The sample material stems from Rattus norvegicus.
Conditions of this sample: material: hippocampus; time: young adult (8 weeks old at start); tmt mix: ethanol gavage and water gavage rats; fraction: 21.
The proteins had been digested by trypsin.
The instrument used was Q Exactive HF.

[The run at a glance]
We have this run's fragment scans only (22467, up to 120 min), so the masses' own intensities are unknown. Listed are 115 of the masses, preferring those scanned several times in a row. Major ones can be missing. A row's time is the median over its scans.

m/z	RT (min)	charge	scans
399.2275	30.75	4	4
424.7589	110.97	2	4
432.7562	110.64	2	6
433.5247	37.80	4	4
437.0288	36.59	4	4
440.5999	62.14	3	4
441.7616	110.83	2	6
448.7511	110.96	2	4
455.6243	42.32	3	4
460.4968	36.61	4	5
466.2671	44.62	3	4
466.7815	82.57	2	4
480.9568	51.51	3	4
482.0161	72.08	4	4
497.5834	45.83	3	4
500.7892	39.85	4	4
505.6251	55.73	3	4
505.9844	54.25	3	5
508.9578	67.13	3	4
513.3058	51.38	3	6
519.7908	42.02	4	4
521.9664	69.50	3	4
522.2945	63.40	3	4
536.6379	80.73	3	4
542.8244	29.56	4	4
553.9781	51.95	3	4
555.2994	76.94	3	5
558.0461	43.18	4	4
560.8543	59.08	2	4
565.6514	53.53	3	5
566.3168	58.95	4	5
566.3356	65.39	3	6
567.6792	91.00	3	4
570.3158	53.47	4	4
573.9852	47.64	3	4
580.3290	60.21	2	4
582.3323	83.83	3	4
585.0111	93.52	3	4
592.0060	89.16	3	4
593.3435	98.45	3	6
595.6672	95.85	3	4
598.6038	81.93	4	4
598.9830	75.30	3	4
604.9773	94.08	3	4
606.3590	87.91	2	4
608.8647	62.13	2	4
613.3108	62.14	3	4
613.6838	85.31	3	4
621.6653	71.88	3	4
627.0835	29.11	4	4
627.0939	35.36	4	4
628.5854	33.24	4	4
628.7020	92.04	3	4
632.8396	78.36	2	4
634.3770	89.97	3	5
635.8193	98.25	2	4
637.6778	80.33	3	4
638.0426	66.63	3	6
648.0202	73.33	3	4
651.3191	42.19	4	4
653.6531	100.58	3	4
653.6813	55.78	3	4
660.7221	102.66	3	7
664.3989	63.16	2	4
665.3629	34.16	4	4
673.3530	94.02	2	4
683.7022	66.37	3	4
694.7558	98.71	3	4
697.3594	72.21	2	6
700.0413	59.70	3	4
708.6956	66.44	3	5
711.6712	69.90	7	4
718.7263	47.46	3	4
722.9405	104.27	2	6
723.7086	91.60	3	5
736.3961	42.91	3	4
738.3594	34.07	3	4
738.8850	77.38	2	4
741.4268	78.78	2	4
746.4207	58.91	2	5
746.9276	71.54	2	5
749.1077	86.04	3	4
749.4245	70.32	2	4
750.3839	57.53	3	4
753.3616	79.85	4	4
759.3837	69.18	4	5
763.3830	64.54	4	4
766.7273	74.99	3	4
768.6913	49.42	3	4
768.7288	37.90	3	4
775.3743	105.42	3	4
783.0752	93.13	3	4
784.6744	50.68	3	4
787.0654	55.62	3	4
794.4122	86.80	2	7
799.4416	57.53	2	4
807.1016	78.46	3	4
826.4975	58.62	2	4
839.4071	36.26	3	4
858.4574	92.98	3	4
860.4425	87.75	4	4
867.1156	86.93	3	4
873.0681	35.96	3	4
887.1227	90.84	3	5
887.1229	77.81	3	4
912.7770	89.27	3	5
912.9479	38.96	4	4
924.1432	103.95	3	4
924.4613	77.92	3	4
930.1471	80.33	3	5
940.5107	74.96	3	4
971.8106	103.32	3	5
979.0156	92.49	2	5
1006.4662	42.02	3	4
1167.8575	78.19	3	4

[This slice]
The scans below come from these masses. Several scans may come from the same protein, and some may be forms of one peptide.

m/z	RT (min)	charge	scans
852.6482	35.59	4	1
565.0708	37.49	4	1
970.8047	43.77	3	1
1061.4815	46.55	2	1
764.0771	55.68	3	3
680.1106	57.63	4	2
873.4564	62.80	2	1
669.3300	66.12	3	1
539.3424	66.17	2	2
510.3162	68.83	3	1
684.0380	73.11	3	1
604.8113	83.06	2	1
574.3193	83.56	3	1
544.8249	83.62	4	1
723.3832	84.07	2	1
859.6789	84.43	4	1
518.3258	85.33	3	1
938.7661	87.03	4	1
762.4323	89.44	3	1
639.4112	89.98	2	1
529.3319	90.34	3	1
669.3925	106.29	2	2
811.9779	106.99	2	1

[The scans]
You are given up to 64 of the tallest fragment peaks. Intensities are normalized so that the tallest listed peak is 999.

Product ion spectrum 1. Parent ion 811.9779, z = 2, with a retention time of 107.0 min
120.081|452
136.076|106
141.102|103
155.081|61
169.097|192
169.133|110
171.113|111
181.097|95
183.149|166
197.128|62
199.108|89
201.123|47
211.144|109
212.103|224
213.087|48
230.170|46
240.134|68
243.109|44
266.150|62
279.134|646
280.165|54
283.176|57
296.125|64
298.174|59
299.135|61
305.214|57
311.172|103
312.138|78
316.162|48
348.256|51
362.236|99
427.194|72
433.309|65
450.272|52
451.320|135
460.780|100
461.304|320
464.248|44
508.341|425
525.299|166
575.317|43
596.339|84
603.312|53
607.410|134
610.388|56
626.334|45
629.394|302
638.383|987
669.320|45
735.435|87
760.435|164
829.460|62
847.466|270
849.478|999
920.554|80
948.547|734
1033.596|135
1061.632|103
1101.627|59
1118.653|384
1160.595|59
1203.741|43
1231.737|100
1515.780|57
Best match: (+304.21)-GYLPNVLGIIPY (0.99)
Protein: Mitochondrial adenyl nucleotide antiporter SLC25A23 (Slc25a23, M0R4V4)
Peak identities: immonium Y (136.076); internal-LG (171.113); internal-LP-CO (183.149); internal-LP (211.144); internal-PN (212.103); y2 (279.134); cleaved tag (305.214); internal-PNV (311.172); b1 (362.236); b2 (525.299); a3 (610.388); b3 (638.383); b4 (735.435); b5 (849.478); a6 (920.554); b6 (948.547); b7 (1061.632); b8-NH3 (1101.627); b8 (1118.653); a9 (1203.741); b9 (1231.737)

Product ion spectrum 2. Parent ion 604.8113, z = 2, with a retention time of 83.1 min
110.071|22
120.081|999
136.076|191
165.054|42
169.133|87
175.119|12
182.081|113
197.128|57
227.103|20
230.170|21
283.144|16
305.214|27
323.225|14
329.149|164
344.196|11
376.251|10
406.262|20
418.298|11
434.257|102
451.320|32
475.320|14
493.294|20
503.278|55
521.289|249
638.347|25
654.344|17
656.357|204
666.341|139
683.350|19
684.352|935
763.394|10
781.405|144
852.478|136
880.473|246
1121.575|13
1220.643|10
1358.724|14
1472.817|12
Best match: (+304.21)-ESYPVFY (0.99)
Protein: Endoplasmic reticulum resident protein 29 (Erp29, P52555)
Peak identities: immonium F (120.081); immonium Y (136.076); internal-PV-CO (169.133); y1 (182.081); internal-PV (197.128); cleaved tag (305.214); y2 (329.149); internal-PVF (344.196); a1 (406.262); b1 (434.257); a2 (493.294); b2-H2O (503.278); b2 (521.289); a3 (656.357); b3-H2O (666.341); b3 (684.352); b4-H2O (763.394); b4 (781.405); a5 (852.478); b5 (880.473)

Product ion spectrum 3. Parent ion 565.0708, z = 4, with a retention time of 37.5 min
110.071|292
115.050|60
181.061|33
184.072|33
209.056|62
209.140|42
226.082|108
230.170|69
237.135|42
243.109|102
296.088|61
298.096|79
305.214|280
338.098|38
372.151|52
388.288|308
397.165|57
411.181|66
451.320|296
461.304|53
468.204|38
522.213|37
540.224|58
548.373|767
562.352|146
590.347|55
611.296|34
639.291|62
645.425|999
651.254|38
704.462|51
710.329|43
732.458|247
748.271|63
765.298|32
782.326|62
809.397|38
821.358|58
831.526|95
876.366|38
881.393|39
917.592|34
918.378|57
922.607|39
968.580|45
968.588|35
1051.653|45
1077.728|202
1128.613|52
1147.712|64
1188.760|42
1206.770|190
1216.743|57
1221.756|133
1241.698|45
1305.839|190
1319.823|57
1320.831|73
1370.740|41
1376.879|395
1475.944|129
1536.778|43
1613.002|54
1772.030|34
Best match: NQELC(+57.02)HVAVEK(+304.21)PPK(+304.21) (0.99)
Protein: Plexin C1 (Plxnc1, A0A8I5ZKT8)
Peak identities: immonium H (110.071); internal-HV-CO (209.140); b2-NH3 (226.082); internal-HV (237.135); b2 (243.109); internal-C(+57.02)H (298.096); cleaved tag (305.214); b3 (372.151); internal-C(+57.02)HV (397.165); internal-LC(+57.02)H (411.181); y1 (451.320); b4-NH3 (468.204); internal-ELC(+57.02)H (540.224); y2 (548.373); internal-EK(+304.21) (562.352); y3 (645.425); internal-AVEK(+304.21) (732.458); b6-NH3 (765.298); b6 (782.326); b7 (881.393); y4 (1077.728); y5-H2O (1188.760); y5 (1206.770); y6 (1305.839); y7 (1376.879); y8 (1475.944); y9 (1613.002)

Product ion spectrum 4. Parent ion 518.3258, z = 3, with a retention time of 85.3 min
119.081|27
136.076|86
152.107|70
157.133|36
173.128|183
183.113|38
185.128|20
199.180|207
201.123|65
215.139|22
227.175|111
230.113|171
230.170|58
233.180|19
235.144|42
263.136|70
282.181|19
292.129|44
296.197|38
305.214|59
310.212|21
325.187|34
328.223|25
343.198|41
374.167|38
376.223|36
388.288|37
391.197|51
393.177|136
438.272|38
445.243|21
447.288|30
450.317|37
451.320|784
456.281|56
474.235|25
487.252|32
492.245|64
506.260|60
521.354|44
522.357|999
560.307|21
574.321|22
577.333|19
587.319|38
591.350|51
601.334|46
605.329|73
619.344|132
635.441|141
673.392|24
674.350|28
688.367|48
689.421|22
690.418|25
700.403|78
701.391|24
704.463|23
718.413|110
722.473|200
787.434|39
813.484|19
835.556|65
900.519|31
Best match: LLTQYVLSLAK(+304.21) (0.99)
Protein: AP-3 complex subunit beta (Ap3b2, A0ABK0LE23)
Peak identities: immonium Y (136.076); internal-LA-CO (157.133); internal-LS-CO (173.128); internal-LS-H2O (183.113); internal-LA (185.128); a2 (199.180); internal-LS (201.123); internal-LT (215.139); b2 (227.175); internal-TQ (230.113); internal-YV-CO (235.144); internal-YV (263.136); internal-QY (292.129); cleaved tag (305.214); b3-H2O (310.212); internal-LTQ-H2O (325.187); b3 (328.223); internal-LTQ (343.198); internal-YVL (376.223); internal-QYV (391.197); internal-TQY (393.177); b4-H2O (438.272); y1 (451.320); b4 (456.281); internal-TQYV (492.245); internal-LTQY (506.260); y2 (522.357); a5 (591.350); b5-H2O (601.334); b5 (619.344); y3 (635.441); a6 (690.418); b6-H2O (700.403); b6-NH3 (701.391); y4-H2O (704.463); b6 (718.413); y4 (722.473); b7-H2O (813.484); y5 (835.556); b8-H2O (900.519)

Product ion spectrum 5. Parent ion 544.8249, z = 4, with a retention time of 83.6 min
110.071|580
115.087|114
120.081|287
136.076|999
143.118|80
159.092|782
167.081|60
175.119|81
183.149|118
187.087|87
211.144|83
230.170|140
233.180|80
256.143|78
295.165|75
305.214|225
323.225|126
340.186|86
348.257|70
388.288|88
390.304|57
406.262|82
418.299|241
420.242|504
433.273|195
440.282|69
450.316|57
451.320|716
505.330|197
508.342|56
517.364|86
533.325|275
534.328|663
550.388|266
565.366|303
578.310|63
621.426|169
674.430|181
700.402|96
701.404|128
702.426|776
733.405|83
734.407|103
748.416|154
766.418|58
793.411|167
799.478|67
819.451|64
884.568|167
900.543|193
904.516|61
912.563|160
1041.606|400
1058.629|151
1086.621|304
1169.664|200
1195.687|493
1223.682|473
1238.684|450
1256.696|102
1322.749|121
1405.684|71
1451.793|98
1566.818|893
Best match: (+304.21)-LFHPLEQSIWAVK(+304.21) (0.99)
Protein: Oxysterol-binding protein (Osbpl8, A0A0G2JXN8)
Peak identities: immonium H (110.071); immonium F (120.081); immonium W (159.092); cleaved tag (305.214); internal-PLE (340.186); a1 (390.304); b1 (418.299); y1 (451.320); y2 (550.388); b2 (565.366); y3 (621.426); a3 (674.430); b3 (702.426); b4 (799.478); a5 (884.568); b5 (912.563); b6 (1041.606); b7 (1169.664); b8-H2O (1238.684); b8 (1256.696)

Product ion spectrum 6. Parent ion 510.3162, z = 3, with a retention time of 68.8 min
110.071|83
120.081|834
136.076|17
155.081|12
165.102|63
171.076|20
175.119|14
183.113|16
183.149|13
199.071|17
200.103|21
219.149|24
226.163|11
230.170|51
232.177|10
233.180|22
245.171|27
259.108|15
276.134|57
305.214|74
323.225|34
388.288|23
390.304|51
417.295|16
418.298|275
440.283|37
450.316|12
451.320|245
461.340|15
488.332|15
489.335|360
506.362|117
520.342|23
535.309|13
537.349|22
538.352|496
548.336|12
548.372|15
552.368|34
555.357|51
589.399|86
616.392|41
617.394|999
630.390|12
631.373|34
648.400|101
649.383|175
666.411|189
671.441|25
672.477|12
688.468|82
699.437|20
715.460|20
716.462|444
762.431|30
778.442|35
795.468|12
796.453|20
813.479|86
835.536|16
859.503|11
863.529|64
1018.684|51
Best match: (+304.21)-LAQVFQSK(+304.21) (0.99)
Protein: Adenylate cyclase type 6 (Adcy6, Q03343)
Peak identities: immonium F (120.081); internal-AQ (200.103); y1 2+ (226.163); internal-FQ (276.134); cleaved tag (305.214); a1 (390.304); b1 (418.298); y1 (451.320); a2 (461.340); b2 (489.335); y2-H2O (520.342); y2 (538.352); a3 (589.399); b3 (617.394); y3-H2O (648.400); y3-NH3 (649.383); y3 (666.411); a4 (688.468); b4-NH3 (699.437); b4 (716.462); y4-H2O (795.468); y4-NH3 (796.453); y4 (813.479); a5 (835.536); b5 (863.529)

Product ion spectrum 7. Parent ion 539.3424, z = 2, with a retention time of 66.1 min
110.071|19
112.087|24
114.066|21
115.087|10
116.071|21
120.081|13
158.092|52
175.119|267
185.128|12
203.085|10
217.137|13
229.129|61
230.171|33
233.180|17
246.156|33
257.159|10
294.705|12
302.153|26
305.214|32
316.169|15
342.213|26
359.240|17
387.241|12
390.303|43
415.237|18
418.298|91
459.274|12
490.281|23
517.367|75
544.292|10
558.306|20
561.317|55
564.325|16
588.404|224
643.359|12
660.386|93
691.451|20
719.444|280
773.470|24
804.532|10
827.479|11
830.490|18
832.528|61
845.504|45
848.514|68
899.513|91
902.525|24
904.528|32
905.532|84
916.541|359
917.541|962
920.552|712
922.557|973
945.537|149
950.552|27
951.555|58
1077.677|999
Best match: (+304.21)-IVAMIAR (0.99)
Protein: AP-3 complex subunit beta (Ap3b2, A0ABK0LE23)
Peak identities: immonium R-NH3 (112.087); y1-NH3 (158.092); y1 (175.119); y2-NH3 (229.129); y2 (246.156); internal-VAM (302.153); cleaved tag (305.214); internal-AMI (316.169); y3-NH3 (342.213); y3 (359.240); a1 (390.303); internal-VAMI (415.237); b1 (418.298); y4 (490.281); b2 (517.367); y5-NH3 (544.292); y5 (561.317); b3 (588.404); y6-NH3 (643.359); y6 (660.386); a4 (691.451); b4 (719.444); a5 (804.532); b5 (832.528); prec (1077.677)

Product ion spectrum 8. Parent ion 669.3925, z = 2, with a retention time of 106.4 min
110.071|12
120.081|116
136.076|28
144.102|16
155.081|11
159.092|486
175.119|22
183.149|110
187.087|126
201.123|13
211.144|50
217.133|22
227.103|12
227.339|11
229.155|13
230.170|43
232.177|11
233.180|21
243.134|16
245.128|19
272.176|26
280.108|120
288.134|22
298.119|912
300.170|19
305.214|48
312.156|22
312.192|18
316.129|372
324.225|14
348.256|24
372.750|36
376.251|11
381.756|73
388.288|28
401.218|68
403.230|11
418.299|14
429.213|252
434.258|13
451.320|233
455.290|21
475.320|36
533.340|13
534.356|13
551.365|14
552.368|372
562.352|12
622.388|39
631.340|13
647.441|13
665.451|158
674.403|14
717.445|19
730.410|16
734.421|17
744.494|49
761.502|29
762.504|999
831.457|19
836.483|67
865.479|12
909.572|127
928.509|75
Best match: (+42.01)-SWLFPLTK(+304.21) (0.99)
Protein: Vacuolar protein sorting-associated protein 37A (Vps37a, A6JPV3)
Peak identities: immonium F (120.081); immonium W (159.092); internal-PL-CO (183.149); internal-PL (211.144); internal-FP-CO (217.133); internal-FP (245.128); internal-WL-CO (272.176); a2 (288.134); b2-H2O (298.119); internal-WL (300.170); cleaved tag (305.214); internal-PLT (312.192); b2 (316.129); y4-H2O 2+ (372.750); y4 2+ (381.756); a3 (401.218); b3 (429.213); y1 (451.320); y5 2+ (455.290); y2-H2O (534.356); y2 (552.368); y3-H2O (647.441); y3 (665.451); y4-H2O (744.494); y4 (762.504); y5 (909.572)

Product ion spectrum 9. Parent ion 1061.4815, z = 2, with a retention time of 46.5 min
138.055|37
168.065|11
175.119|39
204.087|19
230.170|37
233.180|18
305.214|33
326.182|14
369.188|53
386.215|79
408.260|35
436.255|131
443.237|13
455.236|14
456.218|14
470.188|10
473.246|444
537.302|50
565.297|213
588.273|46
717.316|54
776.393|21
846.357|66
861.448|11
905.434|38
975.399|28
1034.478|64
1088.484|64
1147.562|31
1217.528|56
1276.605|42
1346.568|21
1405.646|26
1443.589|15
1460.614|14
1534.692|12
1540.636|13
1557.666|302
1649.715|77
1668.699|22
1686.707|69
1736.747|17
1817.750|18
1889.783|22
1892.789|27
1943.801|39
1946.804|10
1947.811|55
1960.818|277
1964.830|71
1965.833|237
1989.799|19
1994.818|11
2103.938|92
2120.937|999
Best match: (+304.21)-MEPNEELEEEDSPGGR (0.99)
Protein: UPF0696 protein C11orf68 homolog (Bles03, Q566Q8)
Peak identities: y1 (175.119); cleaved tag (305.214); y4-NH3 (369.188); y4 (386.215); a1 (408.260); b1 (436.255); y5-H2O (455.236); y5-NH3 (456.218); internal-EPNE (470.188); y5 (473.246); a2 (537.302); b2 (565.297); y6 (588.273); y7 (717.316); b4 (776.393); y8 (846.357); b5 (905.434); y9 (975.399); b6 (1034.478); y10 (1088.484); b7 (1147.562); y11 (1217.528); b8 (1276.605); y12 (1346.568); b9 (1405.646); y13-NH3 (1443.589); y13 (1460.614); b10 (1534.692); y14-NH3 (1540.636); y14 (1557.666); b11 (1649.715); y15-H2O (1668.699); y15 (1686.707); b12 (1736.747)

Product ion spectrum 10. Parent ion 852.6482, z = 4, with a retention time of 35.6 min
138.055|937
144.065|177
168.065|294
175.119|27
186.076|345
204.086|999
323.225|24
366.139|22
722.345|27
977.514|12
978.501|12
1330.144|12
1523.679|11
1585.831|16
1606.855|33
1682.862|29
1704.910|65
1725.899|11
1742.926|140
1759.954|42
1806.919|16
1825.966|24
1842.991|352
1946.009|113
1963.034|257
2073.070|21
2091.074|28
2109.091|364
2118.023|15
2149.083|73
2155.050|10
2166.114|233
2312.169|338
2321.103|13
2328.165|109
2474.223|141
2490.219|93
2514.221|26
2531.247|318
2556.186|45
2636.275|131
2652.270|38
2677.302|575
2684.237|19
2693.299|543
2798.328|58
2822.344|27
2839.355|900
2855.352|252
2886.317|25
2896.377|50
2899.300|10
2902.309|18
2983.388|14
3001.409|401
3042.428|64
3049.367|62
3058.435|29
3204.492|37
Best match: (+304.21)-GAC(+57.02)EVRPLGNLN(+1647.61)R (0.90)
Protein: Plexin C1 (Plxnc1, A0A8I5ZKT8)
Peak identities: HexNAc fragment (138.055); HexNAc fragment (144.065); HexNAc-2H2O (168.065); y1 (175.119); HexNAc-H2O (186.076); HexNAc (204.086); HexHexNAc (366.139); b4 (722.345); b6 (977.514); b12 (1585.831); Y0 (1759.954); Y1 (1963.034); Y1+Fuc (2109.091); Y2 (2166.114); Y2+Fuc (2312.169); Y3 (2328.165); Y4 (2490.219); Y5 (2652.270)

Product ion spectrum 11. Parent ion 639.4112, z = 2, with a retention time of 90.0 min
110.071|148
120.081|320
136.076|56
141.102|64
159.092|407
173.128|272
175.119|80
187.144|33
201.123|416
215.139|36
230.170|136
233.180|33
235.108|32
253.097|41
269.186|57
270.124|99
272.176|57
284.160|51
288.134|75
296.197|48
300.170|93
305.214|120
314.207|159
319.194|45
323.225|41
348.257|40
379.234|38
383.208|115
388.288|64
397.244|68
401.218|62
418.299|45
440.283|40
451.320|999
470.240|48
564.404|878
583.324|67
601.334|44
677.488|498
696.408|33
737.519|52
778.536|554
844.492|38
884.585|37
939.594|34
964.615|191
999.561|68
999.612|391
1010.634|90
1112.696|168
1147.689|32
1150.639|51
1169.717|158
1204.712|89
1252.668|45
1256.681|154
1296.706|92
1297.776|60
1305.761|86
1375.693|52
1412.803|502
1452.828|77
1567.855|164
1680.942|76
Best match: SLIWTLLK(+304.21) (0.99)
Protein: Oxysterol-binding protein (Osbpl8, A0A0G2JXN8)
Peak identities: immonium W (159.092); a2 (173.128); internal-TL-CO (187.144); b2 (201.123); internal-TL (215.139); internal-WT-H2O (270.124); internal-IW-CO (272.176); internal-WT (288.134); b3-H2O (296.197); internal-IW (300.170); cleaved tag (305.214); b3 (314.207); internal-IWT-H2O (383.208); internal-IWT (401.218); y1 (451.320); y2 (564.404); b5-H2O (583.324); b5 (601.334); y3 (677.488); b6-H2O (696.408); y4 (778.536); y5 (964.615)

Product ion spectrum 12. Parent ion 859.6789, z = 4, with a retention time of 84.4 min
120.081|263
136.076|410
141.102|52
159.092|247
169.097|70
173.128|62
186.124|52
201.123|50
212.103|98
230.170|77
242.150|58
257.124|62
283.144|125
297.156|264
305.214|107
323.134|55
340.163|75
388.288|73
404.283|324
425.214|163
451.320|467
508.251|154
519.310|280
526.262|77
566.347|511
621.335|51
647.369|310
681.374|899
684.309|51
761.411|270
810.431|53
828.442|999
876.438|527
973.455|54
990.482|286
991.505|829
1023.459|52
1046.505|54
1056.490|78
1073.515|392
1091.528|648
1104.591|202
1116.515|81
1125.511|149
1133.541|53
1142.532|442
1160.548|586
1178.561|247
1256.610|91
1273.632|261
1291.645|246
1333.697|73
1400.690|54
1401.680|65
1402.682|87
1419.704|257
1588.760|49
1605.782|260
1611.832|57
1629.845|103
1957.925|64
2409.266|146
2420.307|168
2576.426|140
Best match: (+304.21)-VDQNDNTSLQWSNPAQQTLYFDDK(+304.21) (0.99)
Protein: Cell adhesion molecule 2 (Cadm2, Q1WIM2)
Peak identities: immonium F (120.081); immonium Y (136.076); internal-PA-CO (141.102); immonium W (159.092); internal-PA (169.097); internal-SL-CO (173.128); internal-SL (201.123); internal-NP (212.103); internal-LQ (242.150); internal-QQ (257.124); internal-PAQ (297.156); cleaved tag (305.214); b1 (404.283); internal-PAQQ (425.214); y1 (451.320); b2 (519.310); internal-PAQQT (526.262); y2 (566.347); b3 (647.369); y3 (681.374); b4 (761.411); y4-H2O (810.431); y4 (828.442); b5 (876.438); b6-NH3 (973.455); b6 (990.482); y5 (991.505); b7-H2O (1073.515); b7 (1091.528); y6 (1104.591); b8-H2O (1160.548); b8 (1178.561); b9-H2O (1273.632); b9 (1291.645); y8 (1333.697); b10-NH3 (1402.682); b10 (1419.704); b11-NH3 (1588.760); b11 (1605.782); y11-H2O (1611.832); y11 (1629.845); b15-NH3 (1957.925)

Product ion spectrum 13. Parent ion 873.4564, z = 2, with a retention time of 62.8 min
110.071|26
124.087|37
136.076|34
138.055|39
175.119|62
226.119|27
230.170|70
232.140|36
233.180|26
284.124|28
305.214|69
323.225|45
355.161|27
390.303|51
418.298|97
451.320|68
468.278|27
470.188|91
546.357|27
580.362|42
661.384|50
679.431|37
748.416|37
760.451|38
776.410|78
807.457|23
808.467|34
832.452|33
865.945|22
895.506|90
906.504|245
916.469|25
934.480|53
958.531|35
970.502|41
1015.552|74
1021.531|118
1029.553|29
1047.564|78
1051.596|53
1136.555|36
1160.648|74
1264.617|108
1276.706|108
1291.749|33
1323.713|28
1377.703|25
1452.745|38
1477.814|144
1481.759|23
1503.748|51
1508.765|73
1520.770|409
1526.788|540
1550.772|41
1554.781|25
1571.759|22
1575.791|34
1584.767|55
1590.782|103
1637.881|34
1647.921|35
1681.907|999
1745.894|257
Best match: (+304.21)-IQDDGTLLYTM(+15.99)R (0.90)
Protein: Gamma-aminobutyric acid receptor subunit alpha-2 (Gabra2, P23576)
Peak identities: immonium Y (136.076); y1 (175.119); cleaved tag (305.214); a1 (390.303); b1 (418.298); b2 (546.357); b3 (661.384); a4 (748.416); b4 (776.410); y8-CH4SO (906.504); b6-H2O (916.469); b6 (934.480); y8 (970.502); y9-CH4SO (1021.531); b7-H2O (1029.553); b7 (1047.564); y10-CH4SO (1136.555); b8 (1160.648); y11-CH4SO (1264.617); b9 (1323.713); b11-NH3 (1554.781)

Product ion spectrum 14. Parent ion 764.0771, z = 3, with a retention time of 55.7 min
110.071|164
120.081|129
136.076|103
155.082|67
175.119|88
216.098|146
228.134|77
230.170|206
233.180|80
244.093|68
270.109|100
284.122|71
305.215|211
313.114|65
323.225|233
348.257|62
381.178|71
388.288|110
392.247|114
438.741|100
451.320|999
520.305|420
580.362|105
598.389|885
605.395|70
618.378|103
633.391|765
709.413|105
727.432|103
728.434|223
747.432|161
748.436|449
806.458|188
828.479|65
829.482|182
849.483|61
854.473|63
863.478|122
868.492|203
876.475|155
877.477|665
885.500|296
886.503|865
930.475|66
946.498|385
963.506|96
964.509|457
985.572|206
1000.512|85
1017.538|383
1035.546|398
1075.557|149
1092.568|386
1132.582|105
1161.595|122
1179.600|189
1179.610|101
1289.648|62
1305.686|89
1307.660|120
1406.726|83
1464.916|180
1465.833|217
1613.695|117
Best match: (+304.21)-SQLNESAGSQVGTEFK(+304.21) (0.99)
Protein: E3 SUMO-protein ligase RanBP2 (Ranbp2, A0A8I5YC36)
Peak identities: immonium F (120.081); internal-SAG (216.098); cleaved tag (305.215); b1 (392.247); y1 (451.320); b2 (520.305); y2 (598.389); a3 (605.395); b3 (633.391); y3 (727.432); b4 (747.432); y4 (828.479); b5 (876.475); y5 (885.500); b6 (963.506)

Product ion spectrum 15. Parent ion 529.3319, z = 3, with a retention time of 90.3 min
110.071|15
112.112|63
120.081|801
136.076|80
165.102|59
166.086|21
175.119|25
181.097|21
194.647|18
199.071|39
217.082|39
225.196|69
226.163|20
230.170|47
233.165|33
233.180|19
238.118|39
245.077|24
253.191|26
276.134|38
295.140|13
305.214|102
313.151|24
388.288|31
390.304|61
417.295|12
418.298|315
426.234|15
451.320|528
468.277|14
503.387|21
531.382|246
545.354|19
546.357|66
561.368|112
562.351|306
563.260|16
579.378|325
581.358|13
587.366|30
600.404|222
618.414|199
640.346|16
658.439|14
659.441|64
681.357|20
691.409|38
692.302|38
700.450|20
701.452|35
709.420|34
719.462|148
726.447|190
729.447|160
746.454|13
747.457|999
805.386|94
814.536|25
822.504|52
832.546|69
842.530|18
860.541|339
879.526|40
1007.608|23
Best match: (+304.21)-LISELFQK(+304.21) (0.99)
Protein: Polybromo 1 (Pbrm1, A0A8I5ZMW9)
Peak identities: immonium F (120.081); internal-SE-H2O (199.071); internal-SE (217.082); y1 2+ (226.163); internal-FQ (276.134); cleaved tag (305.214); a1 (390.304); b1 (418.298); y1 (451.320); a2 (503.387); b2 (531.382); y2-H2O (561.368); y2-NH3 (562.351); y2 (579.378); b3-H2O (600.404); b3 (618.414); y3-NH3 (709.420); a4 (719.462); y3 (726.447); b4-H2O (729.447); b4 (747.457); y4-NH3 (822.504); a5 (832.546); b5-H2O (842.530); b5 (860.541); b6 (1007.608)

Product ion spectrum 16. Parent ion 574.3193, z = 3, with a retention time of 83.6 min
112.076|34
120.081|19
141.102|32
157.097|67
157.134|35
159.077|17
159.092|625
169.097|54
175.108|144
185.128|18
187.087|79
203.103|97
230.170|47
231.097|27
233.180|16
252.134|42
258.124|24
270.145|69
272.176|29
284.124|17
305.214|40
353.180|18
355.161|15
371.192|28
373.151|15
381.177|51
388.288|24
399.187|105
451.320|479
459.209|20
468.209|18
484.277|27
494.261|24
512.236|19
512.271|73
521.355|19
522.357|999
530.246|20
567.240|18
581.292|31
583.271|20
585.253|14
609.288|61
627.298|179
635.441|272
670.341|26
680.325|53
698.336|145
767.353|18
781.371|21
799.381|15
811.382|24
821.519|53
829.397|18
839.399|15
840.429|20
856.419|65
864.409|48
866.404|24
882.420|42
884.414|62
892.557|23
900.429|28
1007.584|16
Best match: TTPATELDAWLAK(+304.21) (0.99)
Protein: UPF0696 protein C11orf68 homolog (Bles03, Q566Q8)
Peak identities: internal-PA-CO (141.102); internal-LA-CO (157.134); immonium W (159.092); internal-PA (169.097); a2 (175.108); internal-LA (185.128); b2 (203.103); internal-TE (231.097); internal-TPA-H2O (252.134); internal-AW (258.124); internal-TPA (270.145); cleaved tag (305.214); b4-H2O (353.180); b4 (371.192); internal-DAW (373.151); internal-PATE (399.187); y1 (451.320); internal-TELD (459.209); internal-PATEL (512.271); y2 (522.357); b6-H2O (583.271); internal-PATELD (627.298); y3 (635.441); b8-H2O (811.382); y4 (821.519); b8 (829.397); b9-H2O (882.420); y5 (892.557); b9 (900.429); y6 (1007.584)

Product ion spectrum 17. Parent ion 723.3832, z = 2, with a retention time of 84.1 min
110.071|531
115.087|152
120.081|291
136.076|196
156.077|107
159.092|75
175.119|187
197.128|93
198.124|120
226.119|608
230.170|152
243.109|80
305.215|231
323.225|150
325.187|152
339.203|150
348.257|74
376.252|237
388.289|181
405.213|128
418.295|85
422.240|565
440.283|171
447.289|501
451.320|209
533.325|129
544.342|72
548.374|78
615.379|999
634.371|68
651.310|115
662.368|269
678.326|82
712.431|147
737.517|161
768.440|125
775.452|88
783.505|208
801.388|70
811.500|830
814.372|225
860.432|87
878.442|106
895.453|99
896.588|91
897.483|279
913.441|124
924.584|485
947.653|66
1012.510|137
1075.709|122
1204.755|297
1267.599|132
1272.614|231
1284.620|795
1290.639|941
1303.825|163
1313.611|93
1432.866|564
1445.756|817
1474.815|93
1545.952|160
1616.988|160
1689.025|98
Best match: (+304.21)-EDELSVFFR (0.90)
Protein: Ubiquitin carboxyl-terminal hydrolase MINDY-1 (Mindy1, Q5BJQ2)
Peak identities: immonium F (120.081); y1 (175.119); cleaved tag (305.215); b3 (678.326); y6 (768.440); b5-H2O (860.432); b5 (878.442); y7 (897.483); y8 (1012.510); prec (1445.756)

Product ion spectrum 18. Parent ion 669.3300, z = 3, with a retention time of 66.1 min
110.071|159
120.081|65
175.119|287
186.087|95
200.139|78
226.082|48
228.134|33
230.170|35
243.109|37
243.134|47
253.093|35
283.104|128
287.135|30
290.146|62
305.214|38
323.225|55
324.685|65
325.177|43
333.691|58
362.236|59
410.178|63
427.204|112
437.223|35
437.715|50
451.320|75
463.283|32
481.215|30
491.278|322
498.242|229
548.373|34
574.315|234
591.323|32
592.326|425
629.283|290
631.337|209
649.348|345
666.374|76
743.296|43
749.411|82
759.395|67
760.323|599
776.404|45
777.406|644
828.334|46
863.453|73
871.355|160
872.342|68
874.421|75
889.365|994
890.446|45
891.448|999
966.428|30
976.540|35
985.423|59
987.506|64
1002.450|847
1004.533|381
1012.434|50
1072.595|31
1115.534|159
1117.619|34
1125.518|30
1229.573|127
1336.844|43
Best match: (+304.21)-GETGQNLLEMMAHDR (0.99)
Protein: E3 SUMO-protein ligase RanBP2 (Ranbp2, A0A8I5YC36)
Peak identities: immonium H (110.071); y1 (175.119); internal-GQ (186.087); internal-NL-CO (200.139); internal-NL (228.134); internal-QN (243.109); internal-LE (243.134); internal-HD (253.093); internal-TGQ (287.135); y2 (290.146); cleaved tag (305.214); b1 (362.236); y3-NH3 (410.178); y3 (427.204); a2 (463.283); y4-NH3 (481.215); b2 (491.278); y4 (498.242); b3-H2O (574.315); b3 (592.326); y5 (629.283); b4-H2O (631.337); b4 (649.348); y6-NH3 (743.296); a5 (749.411); b5-H2O (759.395); y6 (760.323); b5 (777.406); a6 (863.453); y7-H2O (871.355); y7-NH3 (872.342); b6-NH3 (874.421); y7 (889.365); b6 (891.448); a7 (976.540); y8-NH3 (985.423); b7-NH3 (987.506); y8 (1002.450); b7 (1004.533); y9 (1115.534); b8 (1117.619); y10 (1229.573)

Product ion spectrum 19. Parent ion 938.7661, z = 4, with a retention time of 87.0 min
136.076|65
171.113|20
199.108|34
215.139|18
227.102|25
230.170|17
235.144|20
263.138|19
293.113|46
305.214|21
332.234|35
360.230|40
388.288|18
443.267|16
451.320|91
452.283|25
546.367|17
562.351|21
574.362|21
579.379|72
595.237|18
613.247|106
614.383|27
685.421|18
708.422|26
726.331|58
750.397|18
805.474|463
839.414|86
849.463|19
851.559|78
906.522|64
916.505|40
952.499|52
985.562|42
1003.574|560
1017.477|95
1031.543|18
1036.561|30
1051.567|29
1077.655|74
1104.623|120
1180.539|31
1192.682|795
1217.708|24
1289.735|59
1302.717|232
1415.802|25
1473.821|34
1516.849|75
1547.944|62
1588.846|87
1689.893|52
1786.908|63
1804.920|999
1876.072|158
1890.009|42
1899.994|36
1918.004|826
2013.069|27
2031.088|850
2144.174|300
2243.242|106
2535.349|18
Best match: (+304.21)-NK(+304.21)PEDPPSDTDILIVYELTPTPEQK(+304.21) (0.99)
Protein: E3 SUMO-protein ligase RanBP2 (Ranbp2, A0A8I5YC36)
Peak identities: immonium Y (136.076); internal-TP-CO (171.113); internal-TP (199.108); internal-LT (215.139); internal-PE (227.102); internal-VY-CO (235.144); internal-VY (263.138); internal-YE (293.113); cleaved tag (305.214); y1 (451.320); y2-NH3 (562.351); y2 (579.379); internal-PPSDTD (613.247); y3 (708.422); y4 (805.474); b2 (851.559); y5 (906.522); y6-H2O (985.562); y6 (1003.574); b4 (1077.655); y7 (1104.623); b5 (1192.682); y8 (1217.708); b6 (1289.735); b8 (1473.821); b9 (1588.846); b10 (1689.893); b11-H2O (1786.908); b11 (1804.920); a12 (1890.009); b12-H2O (1899.994); b12 (1918.004); b13-H2O (2013.069); b13 (2031.088); b14 (2144.174); b15 (2243.242); b17 (2535.349)

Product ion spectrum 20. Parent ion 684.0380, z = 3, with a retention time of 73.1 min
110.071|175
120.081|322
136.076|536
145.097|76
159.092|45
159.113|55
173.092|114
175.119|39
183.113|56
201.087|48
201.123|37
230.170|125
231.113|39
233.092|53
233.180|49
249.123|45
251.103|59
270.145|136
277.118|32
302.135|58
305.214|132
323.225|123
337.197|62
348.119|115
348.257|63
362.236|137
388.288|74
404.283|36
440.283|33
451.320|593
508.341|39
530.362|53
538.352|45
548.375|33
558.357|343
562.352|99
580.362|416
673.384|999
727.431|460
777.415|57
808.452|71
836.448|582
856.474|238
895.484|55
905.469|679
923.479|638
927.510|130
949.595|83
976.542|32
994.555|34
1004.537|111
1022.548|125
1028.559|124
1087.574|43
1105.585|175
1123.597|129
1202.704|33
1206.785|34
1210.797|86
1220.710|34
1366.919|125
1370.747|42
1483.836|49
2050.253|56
Best match: (+304.21)-GPVDYSVTAEFEK(+304.21) (0.99)
Protein: GPALPP motifs-containing protein 1 (Gpalpp1, Q4V893)
Peak identities: immonium F (120.081); immonium Y (136.076); internal-TA-CO (145.097); internal-TA (173.092); internal-VT-H2O (183.113); internal-AE (201.087); internal-VT (201.123); internal-YS-H2O (233.092); internal-EF-CO (249.123); internal-YS (251.103); internal-EF (277.118); internal-TAE (302.135); cleaved tag (305.214); b1 (362.236); y1 (451.320); a3 (530.362); b3 (558.357); y2-H2O (562.352); y2 (580.362); b4 (673.384); y3 (727.431); a5 (808.452); b5 (836.448); y4 (856.474); a6 (895.484); b6-H2O (905.469); b6 (923.479); y5 (927.510); a7 (994.555); b7-H2O (1004.537); b7 (1022.548); y6 (1028.559); b8-H2O (1105.585); b8 (1123.597)

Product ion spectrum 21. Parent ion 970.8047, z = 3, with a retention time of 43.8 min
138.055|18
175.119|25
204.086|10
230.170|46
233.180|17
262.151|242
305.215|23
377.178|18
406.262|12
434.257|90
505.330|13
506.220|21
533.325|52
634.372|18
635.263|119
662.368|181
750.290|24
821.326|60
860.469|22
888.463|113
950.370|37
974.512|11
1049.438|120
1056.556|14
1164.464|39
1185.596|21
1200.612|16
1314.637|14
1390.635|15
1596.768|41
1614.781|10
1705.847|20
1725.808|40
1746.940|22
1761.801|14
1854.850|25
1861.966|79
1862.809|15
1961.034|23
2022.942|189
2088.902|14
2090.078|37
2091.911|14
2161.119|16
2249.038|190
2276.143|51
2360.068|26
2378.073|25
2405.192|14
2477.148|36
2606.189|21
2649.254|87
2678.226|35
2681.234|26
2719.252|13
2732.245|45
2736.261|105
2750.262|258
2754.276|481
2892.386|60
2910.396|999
Best match: (+304.21)-EVEPEPAEEK(+304.21)DVEADEEDSR (0.99)
Protein: Eukaryotic translation initiation factor 2 subunit 2 (Eif2s2, A6KI11)
Peak identities: y1 (175.119); y2 (262.151); cleaved tag (305.215); y3 (377.178); a1 (406.262); b1 (434.257); a2 (505.330); y4 (506.220); b2 (533.325); a3 (634.372); y5 (635.263); b3 (662.368); y6 (750.290); y7 (821.326); a5 (860.469); b5 (888.463); y8 (950.370); internal-PAEEK(+304.21)D (974.512); y9 (1049.438); b7 (1056.556); y10 (1164.464); b8 (1185.596); b9 (1314.637); y11 (1596.768); y12 (1725.808); b10 (1746.940); y13 (1854.850); b11 (1861.966); b12 (1961.034); y15 (2022.942); b13 (2090.078); b14 (2161.119); y17 (2249.038); b15 (2276.143); y18-H2O (2360.068); y18 (2378.073); b16 (2405.192); y19 (2477.148); b18 (2649.254); b19-NH3 (2719.252); prec (2910.396)

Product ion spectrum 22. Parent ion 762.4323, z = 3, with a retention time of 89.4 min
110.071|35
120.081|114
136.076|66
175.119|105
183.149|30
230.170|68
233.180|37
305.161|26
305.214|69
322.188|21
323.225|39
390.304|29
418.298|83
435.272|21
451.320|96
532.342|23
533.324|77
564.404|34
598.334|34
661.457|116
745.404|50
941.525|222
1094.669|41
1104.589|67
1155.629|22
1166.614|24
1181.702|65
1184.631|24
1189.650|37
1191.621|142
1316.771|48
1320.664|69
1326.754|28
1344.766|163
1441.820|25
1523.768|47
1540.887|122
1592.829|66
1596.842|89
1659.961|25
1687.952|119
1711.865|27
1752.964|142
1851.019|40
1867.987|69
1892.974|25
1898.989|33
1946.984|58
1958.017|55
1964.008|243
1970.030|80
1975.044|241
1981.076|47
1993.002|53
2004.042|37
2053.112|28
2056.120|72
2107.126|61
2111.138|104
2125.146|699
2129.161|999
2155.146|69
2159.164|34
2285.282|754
Best match: (+304.21)-LDK(+304.21)ESYPVFYLFR (0.99)
Protein: Endoplasmic reticulum resident protein 29 (Erp29, P52555)
Peak identities: immonium F (120.081); immonium Y (136.076); y1 (175.119); y2-NH3 (305.161); cleaved tag (305.214); y2 (322.188); a1 (390.304); b1 (418.298); y3 (435.272); b2 (533.324); y4 (598.334); y5 (745.404); y7 (941.525); b4 (1094.669); y8 (1104.589); b5 (1181.702); y9 (1191.621); a6 (1316.771); y10 (1320.664); b6-H2O (1326.754); b6 (1344.766); b7 (1441.820); b8 (1540.887); a9 (1659.961); b9 (1687.952); y11 (1752.964); b10 (1851.019); y12 (1867.987); prec (2285.282)

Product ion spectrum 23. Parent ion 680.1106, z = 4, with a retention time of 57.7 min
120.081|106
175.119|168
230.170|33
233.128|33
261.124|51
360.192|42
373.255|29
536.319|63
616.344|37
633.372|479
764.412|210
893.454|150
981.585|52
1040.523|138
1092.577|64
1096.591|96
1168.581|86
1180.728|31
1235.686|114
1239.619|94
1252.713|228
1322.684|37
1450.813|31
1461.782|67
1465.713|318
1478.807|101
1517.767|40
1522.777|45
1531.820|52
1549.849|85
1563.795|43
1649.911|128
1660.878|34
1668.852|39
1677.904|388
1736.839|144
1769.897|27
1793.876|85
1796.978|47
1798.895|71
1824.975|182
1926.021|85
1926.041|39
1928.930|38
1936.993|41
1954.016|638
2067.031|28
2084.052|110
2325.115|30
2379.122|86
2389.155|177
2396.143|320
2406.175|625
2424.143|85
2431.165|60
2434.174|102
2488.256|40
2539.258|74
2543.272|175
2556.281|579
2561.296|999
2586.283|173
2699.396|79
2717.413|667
Best match: (+304.21)-EK(+304.21)DRDPEAQFEMPYVVR (0.99)
Protein: Protein arginine N-methyltransferase 5 (Prmt5, A6KGU5)
Peak identities: immonium F (120.081); y1 (175.119); internal-PY-CO (233.128); internal-PY (261.124); internal-PYV (360.192); y3 (373.255); y4 (536.319); y5-NH3 (616.344); y5 (633.372); y6 (764.412); y7 (893.454); b3 (981.585); y8 (1040.523); y9 (1168.581); b5-NH3 (1235.686); y10 (1239.619); b5 (1252.713); a7 (1450.813); b7-NH3 (1461.782); y12 (1465.713); b7 (1478.807); b8 (1549.849); a9 (1649.911); b9-NH3 (1660.878); b9 (1677.904); y14 (1736.839); a10 (1796.978); b10 (1824.975); a11 (1926.021); b11-NH3 (1936.993); b11 (1954.016); b12-H2O (2067.031); prec (2717.413)

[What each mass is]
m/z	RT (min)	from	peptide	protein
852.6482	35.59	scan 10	(+304.21)-GAC(+57.02)EVRPLGNLN(+1647.61)R	Plxnc1
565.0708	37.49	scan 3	NQELC(+57.02)HVAVEK(+304.21)PPK(+304.21)	Plxnc1
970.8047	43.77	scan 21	(+304.21)-EVEPEPAEEK(+304.21)DVEADEEDSR	Eif2s2
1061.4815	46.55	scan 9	(+304.21)-MEPNEELEEEDSPGGR	Bles03
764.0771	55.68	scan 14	(+304.21)-SQLNESAGSQVGTEFK(+304.21)	Ranbp2
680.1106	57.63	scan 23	(+304.21)-EK(+304.21)DRDPEAQFEMPYVVR	Prmt5
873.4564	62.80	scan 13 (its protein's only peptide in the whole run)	(+304.21)-IQDDGTLLYTM(+15.99)R	Gabra2 (rests on one peptide)
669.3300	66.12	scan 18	(+304.21)-GETGQNLLEMMAHDR	Ranbp2
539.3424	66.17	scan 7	(+304.21)-IVAMIAR	Ap3b2
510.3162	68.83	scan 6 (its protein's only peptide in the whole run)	(+304.21)-LAQVFQSK(+304.21)	Adcy6 (rests on one peptide)
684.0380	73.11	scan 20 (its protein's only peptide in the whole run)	(+304.21)-GPVDYSVTAEFEK(+304.21)	Gpalpp1 (rests on one peptide)
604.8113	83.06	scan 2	(+304.21)-ESYPVFY	Erp29
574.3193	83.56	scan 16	TTPATELDAWLAK(+304.21)	Bles03
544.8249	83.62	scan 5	(+304.21)-LFHPLEQSIWAVK(+304.21)	Osbpl8
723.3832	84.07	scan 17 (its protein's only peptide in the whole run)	(+304.21)-EDELSVFFR	Mindy1 (rests on one peptide)
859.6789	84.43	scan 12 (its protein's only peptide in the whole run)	(+304.21)-VDQNDNTSLQWSNPAQQTLYFDDK(+304.21)	Cadm2 (rests on one peptide)
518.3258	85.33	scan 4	LLTQYVLSLAK(+304.21)	Ap3b2
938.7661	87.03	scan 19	(+304.21)-NK(+304.21)PEDPPSDTDILIVYELTPTPEQK(+304.21)	Ranbp2
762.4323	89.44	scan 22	(+304.21)-LDK(+304.21)ESYPVFYLFR	Erp29
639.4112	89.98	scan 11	SLIWTLLK(+304.21)	Osbpl8
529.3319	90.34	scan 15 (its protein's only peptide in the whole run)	(+304.21)-LISELFQK(+304.21)	Pbrm1 (rests on one peptide)
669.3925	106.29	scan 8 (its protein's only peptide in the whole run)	(+42.01)-SWLFPLTK(+304.21)	Vps37a (rests on one peptide)
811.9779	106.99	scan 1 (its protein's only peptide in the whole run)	(+304.21)-GYLPNVLGIIPY	Slc25a23 (rests on one peptide)

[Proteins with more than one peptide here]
- Scans 2 and 22: 2 peptides of Endoplasmic reticulum resident protein 29 (Erp29, P52555). These scans cover residues 110-122 of its 260 residues.
- Scans 3 and 10: 2 peptides of Plexin C1 (Plxnc1, A0A8I5ZKT8). These scans cover residues 317-329 and 814-827 of its 1759 residues.
- Scans 4 and 7: 2 peptides of AP-3 complex subunit beta (Ap3b2, A0ABK0LE23). These scans cover residues 104-110 and 601-611 of its 1125 residues.
- Scans 5 and 11: 2 peptides of Oxysterol-binding protein (Osbpl8, A0A0G2JXN8). These scans cover residues 233-245 and 426-433 of its 910 residues.
- Scans 9 and 16: 2 peptides of UPF0696 protein C11orf68 homolog (Bles03, Q566Q8). These scans cover residues 42-57 and 85-97 of its 292 residues.
- Scans 14, 18 and 19: 3 peptides of E3 SUMO-protein ligase RanBP2 (Ranbp2, A0A8I5YC36). These scans cover residues 336-350, 1701-1716 and 2519-2543 of its 3114 residues.